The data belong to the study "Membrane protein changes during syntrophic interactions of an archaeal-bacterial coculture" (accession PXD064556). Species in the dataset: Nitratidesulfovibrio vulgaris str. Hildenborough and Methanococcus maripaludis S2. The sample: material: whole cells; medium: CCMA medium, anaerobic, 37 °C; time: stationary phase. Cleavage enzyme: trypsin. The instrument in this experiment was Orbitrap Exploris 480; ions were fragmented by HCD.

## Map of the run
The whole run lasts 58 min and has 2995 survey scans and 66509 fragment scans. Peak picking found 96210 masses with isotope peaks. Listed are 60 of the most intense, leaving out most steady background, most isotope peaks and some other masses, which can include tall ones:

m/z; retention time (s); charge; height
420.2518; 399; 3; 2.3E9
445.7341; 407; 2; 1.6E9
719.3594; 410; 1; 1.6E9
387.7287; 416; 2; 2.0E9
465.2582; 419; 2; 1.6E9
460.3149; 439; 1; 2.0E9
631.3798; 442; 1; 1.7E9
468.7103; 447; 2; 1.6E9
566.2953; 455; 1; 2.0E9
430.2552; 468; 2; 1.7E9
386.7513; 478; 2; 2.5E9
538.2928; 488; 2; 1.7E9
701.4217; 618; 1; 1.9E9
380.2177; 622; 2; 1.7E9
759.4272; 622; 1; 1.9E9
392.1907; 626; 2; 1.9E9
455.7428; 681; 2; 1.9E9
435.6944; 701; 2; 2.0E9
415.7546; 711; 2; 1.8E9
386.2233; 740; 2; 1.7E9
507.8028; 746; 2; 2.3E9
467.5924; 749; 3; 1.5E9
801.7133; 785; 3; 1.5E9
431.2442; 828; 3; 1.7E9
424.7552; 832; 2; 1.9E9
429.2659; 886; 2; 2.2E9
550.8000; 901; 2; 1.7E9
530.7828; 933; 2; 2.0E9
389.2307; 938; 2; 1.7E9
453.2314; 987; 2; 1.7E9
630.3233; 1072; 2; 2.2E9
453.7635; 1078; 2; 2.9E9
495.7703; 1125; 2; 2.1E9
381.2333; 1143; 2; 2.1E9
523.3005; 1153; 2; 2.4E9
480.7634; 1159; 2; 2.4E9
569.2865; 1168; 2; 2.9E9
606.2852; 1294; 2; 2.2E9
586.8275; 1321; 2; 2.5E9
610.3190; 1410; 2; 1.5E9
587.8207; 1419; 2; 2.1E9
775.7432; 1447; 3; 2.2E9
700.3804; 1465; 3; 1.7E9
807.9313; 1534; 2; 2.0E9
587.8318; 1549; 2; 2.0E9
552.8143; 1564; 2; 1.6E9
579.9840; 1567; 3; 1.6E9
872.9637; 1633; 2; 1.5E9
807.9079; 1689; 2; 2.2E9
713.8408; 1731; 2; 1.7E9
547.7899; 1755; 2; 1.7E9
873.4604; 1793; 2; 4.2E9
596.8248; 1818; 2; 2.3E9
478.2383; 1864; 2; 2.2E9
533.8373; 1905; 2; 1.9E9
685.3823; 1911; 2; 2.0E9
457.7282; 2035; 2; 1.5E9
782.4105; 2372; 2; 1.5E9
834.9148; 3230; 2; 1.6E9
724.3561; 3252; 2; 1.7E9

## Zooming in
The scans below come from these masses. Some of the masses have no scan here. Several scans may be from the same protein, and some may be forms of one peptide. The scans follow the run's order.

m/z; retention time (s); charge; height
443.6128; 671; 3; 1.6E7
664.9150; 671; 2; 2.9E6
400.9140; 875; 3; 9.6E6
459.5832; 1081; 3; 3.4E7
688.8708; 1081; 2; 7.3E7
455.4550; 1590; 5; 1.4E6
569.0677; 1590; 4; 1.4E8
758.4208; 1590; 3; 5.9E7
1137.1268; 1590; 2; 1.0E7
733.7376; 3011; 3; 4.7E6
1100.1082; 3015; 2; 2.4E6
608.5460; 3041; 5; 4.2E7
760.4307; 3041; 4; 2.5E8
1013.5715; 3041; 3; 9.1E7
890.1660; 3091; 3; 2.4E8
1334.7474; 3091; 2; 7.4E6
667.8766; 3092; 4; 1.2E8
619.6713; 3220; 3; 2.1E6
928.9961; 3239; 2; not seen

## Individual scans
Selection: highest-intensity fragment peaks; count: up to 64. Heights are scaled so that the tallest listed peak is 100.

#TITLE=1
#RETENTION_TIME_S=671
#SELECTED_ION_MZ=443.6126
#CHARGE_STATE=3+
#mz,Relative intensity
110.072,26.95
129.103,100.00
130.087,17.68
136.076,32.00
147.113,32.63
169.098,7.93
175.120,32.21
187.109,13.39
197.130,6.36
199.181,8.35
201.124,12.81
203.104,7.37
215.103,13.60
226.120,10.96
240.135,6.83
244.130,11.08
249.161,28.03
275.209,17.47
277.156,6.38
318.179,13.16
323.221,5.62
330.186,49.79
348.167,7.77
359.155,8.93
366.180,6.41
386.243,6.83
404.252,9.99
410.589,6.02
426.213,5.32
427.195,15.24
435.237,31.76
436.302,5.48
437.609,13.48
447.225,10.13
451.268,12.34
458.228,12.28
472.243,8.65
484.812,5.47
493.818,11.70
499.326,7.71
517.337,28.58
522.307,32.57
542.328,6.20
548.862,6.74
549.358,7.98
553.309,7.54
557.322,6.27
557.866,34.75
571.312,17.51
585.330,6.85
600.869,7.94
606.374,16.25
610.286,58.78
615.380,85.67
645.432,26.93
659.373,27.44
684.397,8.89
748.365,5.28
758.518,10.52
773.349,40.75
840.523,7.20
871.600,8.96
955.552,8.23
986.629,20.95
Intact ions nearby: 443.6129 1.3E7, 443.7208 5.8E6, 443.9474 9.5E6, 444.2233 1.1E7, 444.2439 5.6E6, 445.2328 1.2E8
Ranking:
  VDKDLIKIEKK | 99%
Peak assignments:
y1-H2O: 129.103
y10++: 615.380
y9++: 557.866
y1: 147.113
y4: 517.337
y5: 645.432
y8: 986.629
y1-NH3: 130.087
b5: 571.312
y2: 275.209
y10-H2O++: 606.374
b2: 215.103
parent-H2O+++: 437.609
a2: 187.109
b4: 458.228
y8++: 493.818
int. DK: 244.130
y6: 758.518
y3: 404.252
y7: 871.600
int. DKD: 359.155
b6: 684.397
int. DKDL: 472.243
y9-NH3++: 549.358
y4-H2O: 499.326
y3-H2O: 386.243
y9-H2O++: 548.862
b5-H2O++: 277.156
y10+++: 410.589
y5++: 323.221
y7++: 436.302
y8-H2O++: 484.812

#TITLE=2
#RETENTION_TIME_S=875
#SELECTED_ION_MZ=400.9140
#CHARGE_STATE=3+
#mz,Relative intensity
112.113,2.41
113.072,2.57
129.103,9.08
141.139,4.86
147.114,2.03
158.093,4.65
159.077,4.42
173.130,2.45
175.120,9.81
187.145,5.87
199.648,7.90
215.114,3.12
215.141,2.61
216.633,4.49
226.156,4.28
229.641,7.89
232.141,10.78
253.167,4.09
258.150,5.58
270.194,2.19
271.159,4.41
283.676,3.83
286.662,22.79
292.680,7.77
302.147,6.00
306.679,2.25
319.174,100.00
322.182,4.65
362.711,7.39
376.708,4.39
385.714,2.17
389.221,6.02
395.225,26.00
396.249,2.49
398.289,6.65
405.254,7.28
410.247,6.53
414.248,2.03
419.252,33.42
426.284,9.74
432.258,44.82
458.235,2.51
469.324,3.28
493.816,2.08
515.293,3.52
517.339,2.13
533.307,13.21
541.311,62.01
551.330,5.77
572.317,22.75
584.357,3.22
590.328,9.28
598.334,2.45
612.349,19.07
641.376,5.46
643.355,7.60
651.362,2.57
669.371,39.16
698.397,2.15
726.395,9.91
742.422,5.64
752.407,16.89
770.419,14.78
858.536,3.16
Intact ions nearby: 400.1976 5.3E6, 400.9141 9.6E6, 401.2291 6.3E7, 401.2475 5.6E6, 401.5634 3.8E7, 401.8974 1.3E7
Compared with scan 1, this peptide measures about 128.10 Da lighter. Shared peaks include scan 1's y1. Moved by the same mass, divided by the ion's charge: that scan's y5 to 517.339 (y4 here), y8 to 858.536 (y7 here), y9++ to 493.816 (y8++ here), y10++ to 551.330 (y9++ here).
Ranking:
  VDKDLIKIEK | 75%
Peak assignments:
y1-H2O: 129.103
y9++: 551.330
y2-H2O: 258.150
y7: 858.536
y4: 517.339
y8++: 493.816
y1: 147.114
Another precursor seems to contribute: LRGVDAGTLSGR/3 at m/z 401.23, with y1 175.120, y2 232.141, b2 270.194, y3 319.174, b4 426.284, y4 432.258, y5 533.307, b5 541.311, y6 590.328, b6 612.349, b7 669.371, b8 770.419

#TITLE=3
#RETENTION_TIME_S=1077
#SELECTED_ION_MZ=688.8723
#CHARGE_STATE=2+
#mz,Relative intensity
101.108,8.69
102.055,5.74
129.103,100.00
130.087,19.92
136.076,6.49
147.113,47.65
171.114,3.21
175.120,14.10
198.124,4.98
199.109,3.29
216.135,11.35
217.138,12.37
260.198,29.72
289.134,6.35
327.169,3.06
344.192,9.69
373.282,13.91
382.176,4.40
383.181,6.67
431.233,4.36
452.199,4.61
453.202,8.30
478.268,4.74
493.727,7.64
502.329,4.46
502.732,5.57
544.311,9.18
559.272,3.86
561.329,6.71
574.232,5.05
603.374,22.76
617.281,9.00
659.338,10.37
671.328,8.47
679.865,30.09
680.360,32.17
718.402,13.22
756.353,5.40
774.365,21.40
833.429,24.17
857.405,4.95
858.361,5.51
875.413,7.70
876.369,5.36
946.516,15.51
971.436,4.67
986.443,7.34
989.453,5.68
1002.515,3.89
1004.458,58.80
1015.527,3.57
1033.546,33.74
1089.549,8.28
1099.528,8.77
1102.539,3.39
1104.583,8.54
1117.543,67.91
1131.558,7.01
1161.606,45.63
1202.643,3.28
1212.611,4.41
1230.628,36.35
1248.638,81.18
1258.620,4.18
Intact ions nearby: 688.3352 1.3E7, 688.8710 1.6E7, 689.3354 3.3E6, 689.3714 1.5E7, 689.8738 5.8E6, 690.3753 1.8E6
Ranking:
  KSGASIDDTELIK | 99%
Peak assignments:
y1-H2O: 129.103
y12: 1248.638
b11: 1117.543
b10: 1004.458
y1: 147.113
y11: 1161.606
b12: 1230.628
y9: 1033.546
parent-NH3++: 680.360
parent-H2O++: 679.865
y2: 260.198
y7: 833.429
y5: 603.374
b8: 774.365
y1-NH3: 130.087
y8: 946.516
y3: 373.282
y6: 718.402
b2: 216.135
b7: 659.338
b4: 344.192
b6: 544.311
b11-H2O: 1099.528
a1: 101.108
y10: 1104.583
a11: 1089.549
b9: 875.413
b10-H2O++: 493.727
b10-H2O: 986.443
imm E: 102.055
b10++: 502.732
b8-H2O: 756.353
b2-H2O: 198.124
b9-H2O: 857.405
y4: 502.329
b12-H2O: 1212.611
b11++: 559.272
y9-H2O: 1015.527
b2-NH3: 199.109
b4-NH3: 327.169

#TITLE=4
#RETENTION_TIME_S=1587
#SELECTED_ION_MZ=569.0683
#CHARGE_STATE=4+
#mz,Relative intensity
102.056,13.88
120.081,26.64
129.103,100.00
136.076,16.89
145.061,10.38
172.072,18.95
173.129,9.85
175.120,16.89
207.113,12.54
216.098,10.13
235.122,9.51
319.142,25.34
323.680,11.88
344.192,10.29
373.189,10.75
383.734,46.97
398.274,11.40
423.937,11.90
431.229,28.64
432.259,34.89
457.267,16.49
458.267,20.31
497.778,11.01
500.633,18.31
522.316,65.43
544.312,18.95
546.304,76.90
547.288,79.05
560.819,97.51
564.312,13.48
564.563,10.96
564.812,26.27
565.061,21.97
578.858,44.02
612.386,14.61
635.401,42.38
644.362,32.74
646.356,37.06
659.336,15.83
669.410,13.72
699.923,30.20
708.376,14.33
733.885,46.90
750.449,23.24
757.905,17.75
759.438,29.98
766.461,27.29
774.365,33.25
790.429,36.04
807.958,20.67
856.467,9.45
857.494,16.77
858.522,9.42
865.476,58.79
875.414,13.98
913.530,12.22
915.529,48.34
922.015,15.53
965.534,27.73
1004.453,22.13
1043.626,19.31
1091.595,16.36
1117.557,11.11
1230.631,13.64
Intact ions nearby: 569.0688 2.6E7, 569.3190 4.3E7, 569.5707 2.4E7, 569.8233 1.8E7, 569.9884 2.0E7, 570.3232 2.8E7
Compared with scan 3, the neutral mass is about 896.51 Da heavier. The peaks in common include that scan's b4, b6, b7, b8, b9, b10 and b12. Shifted by that mass: that scan's y1 to 1043.626 (y9 here).
Ranking:
  KSGASIDDTELIKGVLVDKER | 99%
Peak assignments:
y4: 547.288
y9++: 522.316
y15++: 865.476
y8: 915.529
y10++: 578.858
y11++: 635.401
y5: 646.356
y3: 432.259
b8: 774.365
y12++: 699.923
y6: 759.438
b5: 431.229
y17++: 965.534
parent-NH3++++: 564.812
y13++: 750.449
b10: 1004.453
parent-NH3++++ 13C: 565.061
y14++: 807.958
y8++: 458.267
y9: 1043.626
b6: 544.312
y13+++: 500.633
b15++: 757.905
y1: 175.120
int. TELI: 457.267
b7: 659.336
y16++: 922.015
b14++: 708.376
b9: 875.414
imm E: 102.056
b12: 1230.631
b5-H2O++: 207.113
y11+++: 423.937
y5++: 323.680
parent-H2O++++: 564.563
int. SG: 145.061
b4: 344.192
int. SGA: 216.098
y15-H2O++: 856.467

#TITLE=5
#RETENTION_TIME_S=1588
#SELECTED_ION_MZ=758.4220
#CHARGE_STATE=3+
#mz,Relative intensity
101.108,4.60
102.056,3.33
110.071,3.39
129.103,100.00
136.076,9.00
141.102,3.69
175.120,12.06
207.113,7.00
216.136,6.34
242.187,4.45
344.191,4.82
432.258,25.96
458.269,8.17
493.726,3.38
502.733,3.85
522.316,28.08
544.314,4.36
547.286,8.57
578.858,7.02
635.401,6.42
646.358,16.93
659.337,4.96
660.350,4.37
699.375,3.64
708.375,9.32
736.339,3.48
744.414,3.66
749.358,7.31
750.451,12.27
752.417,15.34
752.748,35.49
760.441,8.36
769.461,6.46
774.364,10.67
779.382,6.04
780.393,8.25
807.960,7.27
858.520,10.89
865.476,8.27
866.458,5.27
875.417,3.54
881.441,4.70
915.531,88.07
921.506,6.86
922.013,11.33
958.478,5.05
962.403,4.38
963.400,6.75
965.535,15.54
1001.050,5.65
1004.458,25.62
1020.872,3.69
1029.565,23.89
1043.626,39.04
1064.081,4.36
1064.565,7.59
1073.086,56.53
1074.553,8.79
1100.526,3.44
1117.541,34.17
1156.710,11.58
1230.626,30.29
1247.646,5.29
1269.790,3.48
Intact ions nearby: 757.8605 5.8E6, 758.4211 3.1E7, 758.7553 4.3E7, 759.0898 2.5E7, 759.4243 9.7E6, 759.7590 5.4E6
The same neutral mass as scan 4, at another charge and at about the same time. Shared peaks include scan 4's y9++, y10++, y11++, y13++, y14++, y15++, y16++ and y17++.
Ranking:
  KSGASIDDTELIKGVLVDKER | 99%
Peak assignments:
y8: 915.531
y20++: 1073.086
y9: 1043.626
parent-NH3+++: 752.748
b11: 1117.541
b12: 1230.626
y9++: 522.316
y3: 432.258
b10: 1004.458
y19++: 1029.565
y5: 646.358
y17++: 965.535
parent-H2O+++: 752.417
y13++: 750.451
y1: 175.120
y10: 1156.710
y16++: 922.013
b8: 774.364
b14++: 708.375
y4: 547.286
y15++: 865.476
y8++: 458.269
y20-NH3++: 1064.565
y14++: 807.960
y10++: 578.858
b5-H2O++: 207.113
b18++: 921.506
y11++: 635.401
b2: 216.136
y18++: 1001.050
b7: 659.337
b4: 344.191
a1: 101.108
int. IK: 242.187
y20-H2O++: 1064.081
b6: 544.314
b10++: 502.733
b14-H2O++: 699.375
b9: 875.417
y11: 1269.790
b11-NH3: 1100.526
b10-H2O++: 493.726
imm E: 102.056

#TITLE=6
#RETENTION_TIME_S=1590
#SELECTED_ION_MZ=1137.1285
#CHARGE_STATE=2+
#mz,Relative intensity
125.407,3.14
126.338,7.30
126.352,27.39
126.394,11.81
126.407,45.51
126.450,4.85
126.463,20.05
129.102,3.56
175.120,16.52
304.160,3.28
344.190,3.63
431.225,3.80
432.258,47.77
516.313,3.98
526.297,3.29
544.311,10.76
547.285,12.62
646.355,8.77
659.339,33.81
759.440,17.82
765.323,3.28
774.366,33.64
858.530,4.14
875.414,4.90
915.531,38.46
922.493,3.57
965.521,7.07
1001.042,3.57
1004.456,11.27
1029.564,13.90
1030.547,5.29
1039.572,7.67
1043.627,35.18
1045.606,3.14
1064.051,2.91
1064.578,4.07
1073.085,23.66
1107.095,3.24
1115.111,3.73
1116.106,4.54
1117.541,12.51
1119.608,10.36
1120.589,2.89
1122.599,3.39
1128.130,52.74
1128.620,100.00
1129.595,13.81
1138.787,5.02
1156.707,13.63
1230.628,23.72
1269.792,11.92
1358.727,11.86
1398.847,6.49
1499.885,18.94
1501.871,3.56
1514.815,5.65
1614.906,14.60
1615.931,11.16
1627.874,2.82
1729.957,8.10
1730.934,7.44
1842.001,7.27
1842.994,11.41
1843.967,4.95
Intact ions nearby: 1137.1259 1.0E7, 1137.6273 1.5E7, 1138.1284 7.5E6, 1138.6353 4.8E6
The same neutral mass as scan 4, at another charge and at about the same time. Recurring here: scan 4's y1, y3, y4, y5, y6, y8, y9 and y17++.
Ranking:
  KSGASIDDTELIKGVLVDKER | 99%
Peak assignments:
parent-NH3++: 1128.620
parent-H2O++: 1128.130
y3: 432.258
y8: 915.531
y9: 1043.627
b7: 659.339
b8: 774.366
b12: 1230.628
y20++: 1073.085
y13: 1499.885
y6: 759.440
y1: 175.120
y14: 1614.906
y19++: 1029.564
y10: 1156.707
y4: 547.285
b11: 1117.541
y11: 1269.792
b13: 1358.727
b18 13C: 1842.994
b10: 1004.456
b6: 544.311
y5: 646.355
y15: 1729.957
b18: 1842.001
y17++: 965.521
y12: 1398.847
b15: 1514.815
b9: 875.414
a6: 516.313
b5: 431.225
b4: 344.190
y18++: 1001.042
b6-H2O: 526.297
y2: 304.160

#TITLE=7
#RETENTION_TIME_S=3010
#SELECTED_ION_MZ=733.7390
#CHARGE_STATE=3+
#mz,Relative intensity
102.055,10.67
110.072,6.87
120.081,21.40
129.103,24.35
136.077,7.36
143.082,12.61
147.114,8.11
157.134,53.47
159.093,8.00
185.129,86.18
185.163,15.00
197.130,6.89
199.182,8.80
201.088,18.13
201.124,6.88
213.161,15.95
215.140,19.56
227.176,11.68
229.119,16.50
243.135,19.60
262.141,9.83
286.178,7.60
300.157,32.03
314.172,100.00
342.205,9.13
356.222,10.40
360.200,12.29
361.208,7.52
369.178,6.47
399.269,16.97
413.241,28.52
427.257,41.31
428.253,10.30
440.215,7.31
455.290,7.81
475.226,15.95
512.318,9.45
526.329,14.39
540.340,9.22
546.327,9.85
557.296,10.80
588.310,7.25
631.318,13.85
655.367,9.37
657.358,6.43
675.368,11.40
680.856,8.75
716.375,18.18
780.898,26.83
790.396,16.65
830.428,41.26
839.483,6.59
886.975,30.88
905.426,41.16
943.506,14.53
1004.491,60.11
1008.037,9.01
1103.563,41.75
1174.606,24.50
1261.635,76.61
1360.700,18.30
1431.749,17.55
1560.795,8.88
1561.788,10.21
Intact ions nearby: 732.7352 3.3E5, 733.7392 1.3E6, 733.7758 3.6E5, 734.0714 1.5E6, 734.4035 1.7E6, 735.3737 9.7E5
Ranking:
  LAEIIVEAVSAVVDDEGKVDK | 99%
Peak assignments:
b3: 314.172
b2: 185.129
y12: 1261.635
y9: 1004.491
a2: 157.134
y10: 1103.563
b4: 427.257
y16++: 830.428
y8: 905.426
int. VEA: 300.157
y17++: 886.975
int. IVEA: 413.241
y15++: 780.898
y11: 1174.606
y1-H2O: 129.103
int. EI: 243.135
int. EI-CO: 215.140
y13: 1360.700
y14++: 716.375
int. AE: 201.088
y14: 1431.749
y7: 790.396
int. VE: 229.119
int. IV: 213.161
y18++: 943.506
y12++: 631.318
int. II: 227.176
y6: 675.368
imm E: 102.055
int. EII: 356.222
y15 13C: 1561.788
y5: 546.327
y2: 262.141
b5: 540.340
int. IVE: 342.205
y19++: 1008.037
y15: 1560.795
int. II-CO: 199.182
y13++: 680.856
y1: 147.114
int. EIIV: 455.290
a3: 286.178
y3: 361.208
int. VE-CO: 201.124
b8: 839.483
y6-H2O: 657.358

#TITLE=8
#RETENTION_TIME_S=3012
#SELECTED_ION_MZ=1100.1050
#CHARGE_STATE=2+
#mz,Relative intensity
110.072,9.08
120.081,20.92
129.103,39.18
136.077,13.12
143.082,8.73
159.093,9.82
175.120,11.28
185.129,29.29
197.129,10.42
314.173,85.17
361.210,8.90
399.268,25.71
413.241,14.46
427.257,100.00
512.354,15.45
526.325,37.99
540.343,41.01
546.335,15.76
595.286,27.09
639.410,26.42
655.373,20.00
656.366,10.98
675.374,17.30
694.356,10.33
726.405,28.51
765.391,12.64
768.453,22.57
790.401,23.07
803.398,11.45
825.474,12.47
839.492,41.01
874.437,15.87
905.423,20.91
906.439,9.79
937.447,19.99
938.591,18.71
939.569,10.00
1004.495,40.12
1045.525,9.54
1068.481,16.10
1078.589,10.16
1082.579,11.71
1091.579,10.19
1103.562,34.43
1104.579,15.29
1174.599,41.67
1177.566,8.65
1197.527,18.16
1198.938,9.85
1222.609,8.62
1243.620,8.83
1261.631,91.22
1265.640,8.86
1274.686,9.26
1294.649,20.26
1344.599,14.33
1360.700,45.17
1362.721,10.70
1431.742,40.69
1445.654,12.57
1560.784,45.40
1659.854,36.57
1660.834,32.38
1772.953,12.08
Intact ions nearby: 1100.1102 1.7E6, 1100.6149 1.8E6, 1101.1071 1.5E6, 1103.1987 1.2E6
The same neutral mass as scan 7, at another charge and at about the same time. Shared peaks include that scan's y8, y9, y10, y11, y12, y13, y14 and y15.
Ranking:
  LAEIIVEAVSAVVDDEGKVDK | 99%
Peak assignments:
b4: 427.257
y12: 1261.631
b3: 314.173
y15: 1560.784
y13: 1360.700
y11: 1174.599
b5: 540.343
b8: 839.492
y14: 1431.742
y9: 1004.495
y1-H2O: 129.103
y16: 1659.854
y10: 1103.562
b2: 185.129
b6: 639.410
y7: 790.401
b7: 768.453
y8: 905.423
y6: 675.374
int. IVEA: 413.241
y17: 1772.953
parent-NH3++: 1091.579
y3: 361.210
y12-H2O: 1243.620

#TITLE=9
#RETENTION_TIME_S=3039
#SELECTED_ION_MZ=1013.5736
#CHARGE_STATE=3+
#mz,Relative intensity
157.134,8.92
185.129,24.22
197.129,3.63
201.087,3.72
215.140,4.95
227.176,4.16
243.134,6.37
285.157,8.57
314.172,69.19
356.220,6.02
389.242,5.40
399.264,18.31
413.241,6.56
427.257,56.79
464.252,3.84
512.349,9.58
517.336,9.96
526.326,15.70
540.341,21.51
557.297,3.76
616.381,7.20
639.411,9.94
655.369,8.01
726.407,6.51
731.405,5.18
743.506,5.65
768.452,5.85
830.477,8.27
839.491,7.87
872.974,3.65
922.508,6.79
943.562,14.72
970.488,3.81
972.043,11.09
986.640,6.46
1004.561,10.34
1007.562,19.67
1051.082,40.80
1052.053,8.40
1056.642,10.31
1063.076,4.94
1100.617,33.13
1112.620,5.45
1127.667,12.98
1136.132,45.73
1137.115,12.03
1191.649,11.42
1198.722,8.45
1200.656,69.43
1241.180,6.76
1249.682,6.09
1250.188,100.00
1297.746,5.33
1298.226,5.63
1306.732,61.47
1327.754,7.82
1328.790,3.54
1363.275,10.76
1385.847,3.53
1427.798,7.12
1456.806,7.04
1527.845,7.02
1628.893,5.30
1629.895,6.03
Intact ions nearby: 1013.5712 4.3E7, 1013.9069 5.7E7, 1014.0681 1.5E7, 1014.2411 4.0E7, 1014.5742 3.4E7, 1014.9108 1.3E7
Against scan 8, the neutral mass is about 839.50 Da heavier. Shared peaks include scan 8's b2, b3, b4, b5, b6, b7 and b8.
Ranking:
  LAEIIVEAVSAVVDDEGKVDKDLIKIEK | 99%
Peak assignments:
y23++: 1250.188
y22++: 1200.656
b3: 314.172
y24++: 1306.732
b4: 427.257
y21++: 1136.132
y19++: 1051.082
y20++: 1100.617
b2: 185.129
b5: 540.341
y18++: 1007.562
a4: 399.264
y22-H2O++: 1191.649
y17++: 972.043
y25++: 1363.275
y4: 517.336
b6: 639.411
a5: 512.349
a2: 157.134
b8: 839.491
y26++: 1427.798
y16++: 922.508
y23-H2O++: 1241.180
int. IVEA: 413.241
int. EI: 243.134
int. EII: 356.220
b7: 768.452
y6: 743.506
y24-NH3++: 1298.226
y3: 389.242
int. EI-CO: 215.140
int. II: 227.176
int. AE: 201.087
y15++: 872.974
y12: 1385.847
Another precursor seems to contribute: QGVLTAEEAAIIVDGLATVR/2 at m/z 1013.57, with b3 285.157, y6 616.381, y7 731.405, y8 830.477, y9 943.562, b10 970.488, y10 1056.642, y12 1198.722, y14 1456.806, y15 1527.845, y16 1628.893

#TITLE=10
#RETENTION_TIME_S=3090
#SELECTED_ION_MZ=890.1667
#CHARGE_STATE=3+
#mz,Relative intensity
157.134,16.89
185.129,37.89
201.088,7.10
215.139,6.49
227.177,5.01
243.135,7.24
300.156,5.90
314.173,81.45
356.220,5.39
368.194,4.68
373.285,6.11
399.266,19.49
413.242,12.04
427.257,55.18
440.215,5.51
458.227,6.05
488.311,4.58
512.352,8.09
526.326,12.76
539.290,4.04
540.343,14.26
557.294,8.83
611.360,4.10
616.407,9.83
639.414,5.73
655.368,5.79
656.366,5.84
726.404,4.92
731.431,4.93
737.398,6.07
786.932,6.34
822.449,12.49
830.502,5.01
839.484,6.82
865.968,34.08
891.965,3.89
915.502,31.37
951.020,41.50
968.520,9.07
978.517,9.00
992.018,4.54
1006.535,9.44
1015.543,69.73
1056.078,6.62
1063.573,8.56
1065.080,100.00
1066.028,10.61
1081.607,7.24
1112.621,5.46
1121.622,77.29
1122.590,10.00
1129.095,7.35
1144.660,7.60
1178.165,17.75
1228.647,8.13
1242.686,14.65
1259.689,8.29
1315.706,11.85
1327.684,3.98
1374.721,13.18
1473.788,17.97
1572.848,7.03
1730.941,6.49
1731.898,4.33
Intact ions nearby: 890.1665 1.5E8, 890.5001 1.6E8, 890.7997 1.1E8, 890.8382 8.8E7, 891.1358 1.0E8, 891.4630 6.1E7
Relative to scan 9, the neutral mass is about 370.22 Da lighter. Shared peaks include that scan's b2, b3, b4, b5, b6 and b8. Moved by the same mass, divided by the ion's charge: scan 9's y6 to 373.285 (y3 here), y16++ to 737.398 (y13++ here), y17++ to 786.932 (y14++ here), y18++ to 822.449 (y15++ here), y19++ to 865.968 (y16++ here).
Ranking:
  LAEIIVEAVSAVVDDEGKVDKDLIK | 99%
Peak assignments:
y20++: 1065.080
b3: 314.173
y21++: 1121.622
y19++: 1015.543
b4: 427.257
y18++: 951.020
b2: 185.129
y16++: 865.968
y17++: 915.502
y13: 1473.788
y22++: 1178.165
a2: 157.134
y23++: 1242.686
b5: 540.343
y12: 1374.721
y15++: 822.449
int. IVEA: 413.242
y5: 616.407
y19-H2O++: 1006.535
y11: 1259.689
y10: 1144.660
int. EI: 243.135
int. AE: 201.088
y14: 1572.848
b8: 839.484
y20-H2O++: 1056.078
int. EI-CO: 215.139
y16: 1730.941
y14++: 786.932
y3: 373.285
y13++: 737.398
int. VDKD: 458.227
int. VEA: 300.156
b6: 639.414
y21-H2O++: 1112.621
int. EII: 356.220
int. II: 227.177
y7: 830.502
y6: 731.431
y4: 488.311

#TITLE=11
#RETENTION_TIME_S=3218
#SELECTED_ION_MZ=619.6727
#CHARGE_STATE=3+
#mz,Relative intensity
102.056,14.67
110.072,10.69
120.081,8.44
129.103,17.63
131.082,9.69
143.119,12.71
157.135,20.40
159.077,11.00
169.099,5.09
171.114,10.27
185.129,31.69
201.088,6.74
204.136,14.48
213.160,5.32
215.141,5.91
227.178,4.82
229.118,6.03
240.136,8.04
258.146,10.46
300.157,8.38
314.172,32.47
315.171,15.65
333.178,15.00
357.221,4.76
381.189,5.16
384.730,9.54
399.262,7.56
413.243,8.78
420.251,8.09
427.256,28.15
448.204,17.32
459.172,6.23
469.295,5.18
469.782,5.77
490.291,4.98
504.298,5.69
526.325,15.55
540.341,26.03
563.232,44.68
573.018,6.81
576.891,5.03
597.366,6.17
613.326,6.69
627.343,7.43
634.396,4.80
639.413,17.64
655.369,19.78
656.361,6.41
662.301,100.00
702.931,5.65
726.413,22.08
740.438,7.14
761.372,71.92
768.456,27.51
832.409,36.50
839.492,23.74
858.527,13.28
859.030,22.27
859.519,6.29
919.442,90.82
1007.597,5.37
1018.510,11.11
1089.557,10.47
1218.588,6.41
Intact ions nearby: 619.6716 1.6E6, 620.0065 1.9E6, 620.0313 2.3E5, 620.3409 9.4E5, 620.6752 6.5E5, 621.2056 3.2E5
Against scan 7, this peptide measures about 342.20 Da lighter. Recurring here: that scan's b2, b3, b4, b5 and b8. Shifted by that mass: that scan's y6 to 333.178 (y3 here), y7 to 448.204 (y4 here), y8 to 563.232 (y5 here), y9 to 662.301 (y6 here), y10 to 761.372 (y7 here).
Ranking:
  LAEIIVEAVSAVVDDEGK | 99%
Peak assignments:
y6: 662.301
y9: 919.442
y7: 761.372
y5: 563.232
y8: 832.409
b3: 314.172
b2: 185.129
b4: 427.256
b7: 768.456
b5: 540.341
b8: 839.492
a2: 157.135
b6: 639.413
y1-H2O: 129.103
y4: 448.204
y3-H2O: 315.171
y3: 333.178
imm E: 102.056
y2: 204.136
int. AV-CO: 143.119
y10: 1018.510
int. SA: 159.077
y11: 1089.557
int. AVS: 258.146
int. AV: 171.114
int. SA-CO: 131.082
int. IVEA: 413.243
int. VEA: 300.157
int. AVS-H2O: 240.136
a4: 399.262
int. AE: 201.088
y12: 1218.588
int. VDDE: 459.172
int. VE: 229.118
int. IV: 213.160
y7++: 381.189
int. II: 227.178

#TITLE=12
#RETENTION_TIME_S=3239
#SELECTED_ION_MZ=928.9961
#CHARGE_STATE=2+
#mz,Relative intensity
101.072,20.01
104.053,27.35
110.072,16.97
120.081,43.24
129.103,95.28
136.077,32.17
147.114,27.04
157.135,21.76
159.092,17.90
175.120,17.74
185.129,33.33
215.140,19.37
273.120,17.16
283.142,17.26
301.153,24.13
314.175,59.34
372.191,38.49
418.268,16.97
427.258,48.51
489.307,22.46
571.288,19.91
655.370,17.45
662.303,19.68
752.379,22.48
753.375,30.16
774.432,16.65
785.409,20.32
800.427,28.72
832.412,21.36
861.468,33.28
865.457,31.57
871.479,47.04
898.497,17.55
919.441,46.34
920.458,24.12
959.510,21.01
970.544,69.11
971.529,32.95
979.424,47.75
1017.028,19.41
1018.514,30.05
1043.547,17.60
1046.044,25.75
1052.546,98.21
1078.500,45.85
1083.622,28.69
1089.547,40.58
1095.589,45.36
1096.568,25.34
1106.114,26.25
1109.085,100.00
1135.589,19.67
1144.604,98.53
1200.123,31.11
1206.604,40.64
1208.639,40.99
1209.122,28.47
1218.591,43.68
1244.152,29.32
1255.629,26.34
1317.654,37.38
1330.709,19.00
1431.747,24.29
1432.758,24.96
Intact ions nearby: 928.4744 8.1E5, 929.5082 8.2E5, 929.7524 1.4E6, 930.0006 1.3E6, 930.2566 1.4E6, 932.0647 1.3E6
The same neutral mass as scan 11, in a different charge state and at about the same time. Recurring here: scan 11's b3, b4, y6, y8, y9, y10, y11 and y12.
Ranking:
  LAEIIVEAVSAVVDDEGK | 90%
Peak assignments:
y1-H2O: 129.103
b3: 314.175
b4: 427.258
y9: 919.441
y12: 1218.591
y11: 1089.547
y13: 1317.654
b2: 185.129
y10: 1018.514
y1: 147.114
a2: 157.135
y8: 832.412
y6: 662.303

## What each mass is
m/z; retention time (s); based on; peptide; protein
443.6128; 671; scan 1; VDKDLIKIEKK; groL
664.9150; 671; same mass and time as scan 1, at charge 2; VDKDLIKIEKK; groL
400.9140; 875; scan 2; VDKDLIKIEK (uncertain); groL, if the peptide is right
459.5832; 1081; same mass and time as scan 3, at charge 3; KSGASIDDTELIK; groL
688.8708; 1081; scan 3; KSGASIDDTELIK; groL
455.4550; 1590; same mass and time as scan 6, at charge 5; KSGASIDDTELIKGVLVDKER; groL
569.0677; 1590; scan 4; KSGASIDDTELIKGVLVDKER; groL
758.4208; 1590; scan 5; KSGASIDDTELIKGVLVDKER; groL
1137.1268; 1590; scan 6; KSGASIDDTELIKGVLVDKER; groL
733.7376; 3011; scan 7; LAEIIVEAVSAVVDDEGKVDK; groL
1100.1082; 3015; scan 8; LAEIIVEAVSAVVDDEGKVDK; groL
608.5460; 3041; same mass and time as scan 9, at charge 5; LAEIIVEAVSAVVDDEGKVDKDLIKIEK; groL
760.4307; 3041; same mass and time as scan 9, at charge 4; LAEIIVEAVSAVVDDEGKVDKDLIKIEK; groL
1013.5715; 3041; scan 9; LAEIIVEAVSAVVDDEGKVDKDLIKIEK; groL
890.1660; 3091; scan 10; LAEIIVEAVSAVVDDEGKVDKDLIK; groL
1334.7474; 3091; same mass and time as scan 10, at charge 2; LAEIIVEAVSAVVDDEGKVDKDLIK; groL
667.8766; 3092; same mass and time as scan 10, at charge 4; LAEIIVEAVSAVVDDEGKVDKDLIK; groL
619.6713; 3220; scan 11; LAEIIVEAVSAVVDDEGK; groL
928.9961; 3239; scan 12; LAEIIVEAVSAVVDDEGK; groL

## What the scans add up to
- Scans 1, 3, 4, 5, 6, 7, 8, 9, 10, 11 and 12: 7 peptides of Thermosome subunit (groL, A0A2L1CBG1, Methanococcus maripaludis). These scans cover residues 170-218 of its 543 residues. Scan 2 may belong here too.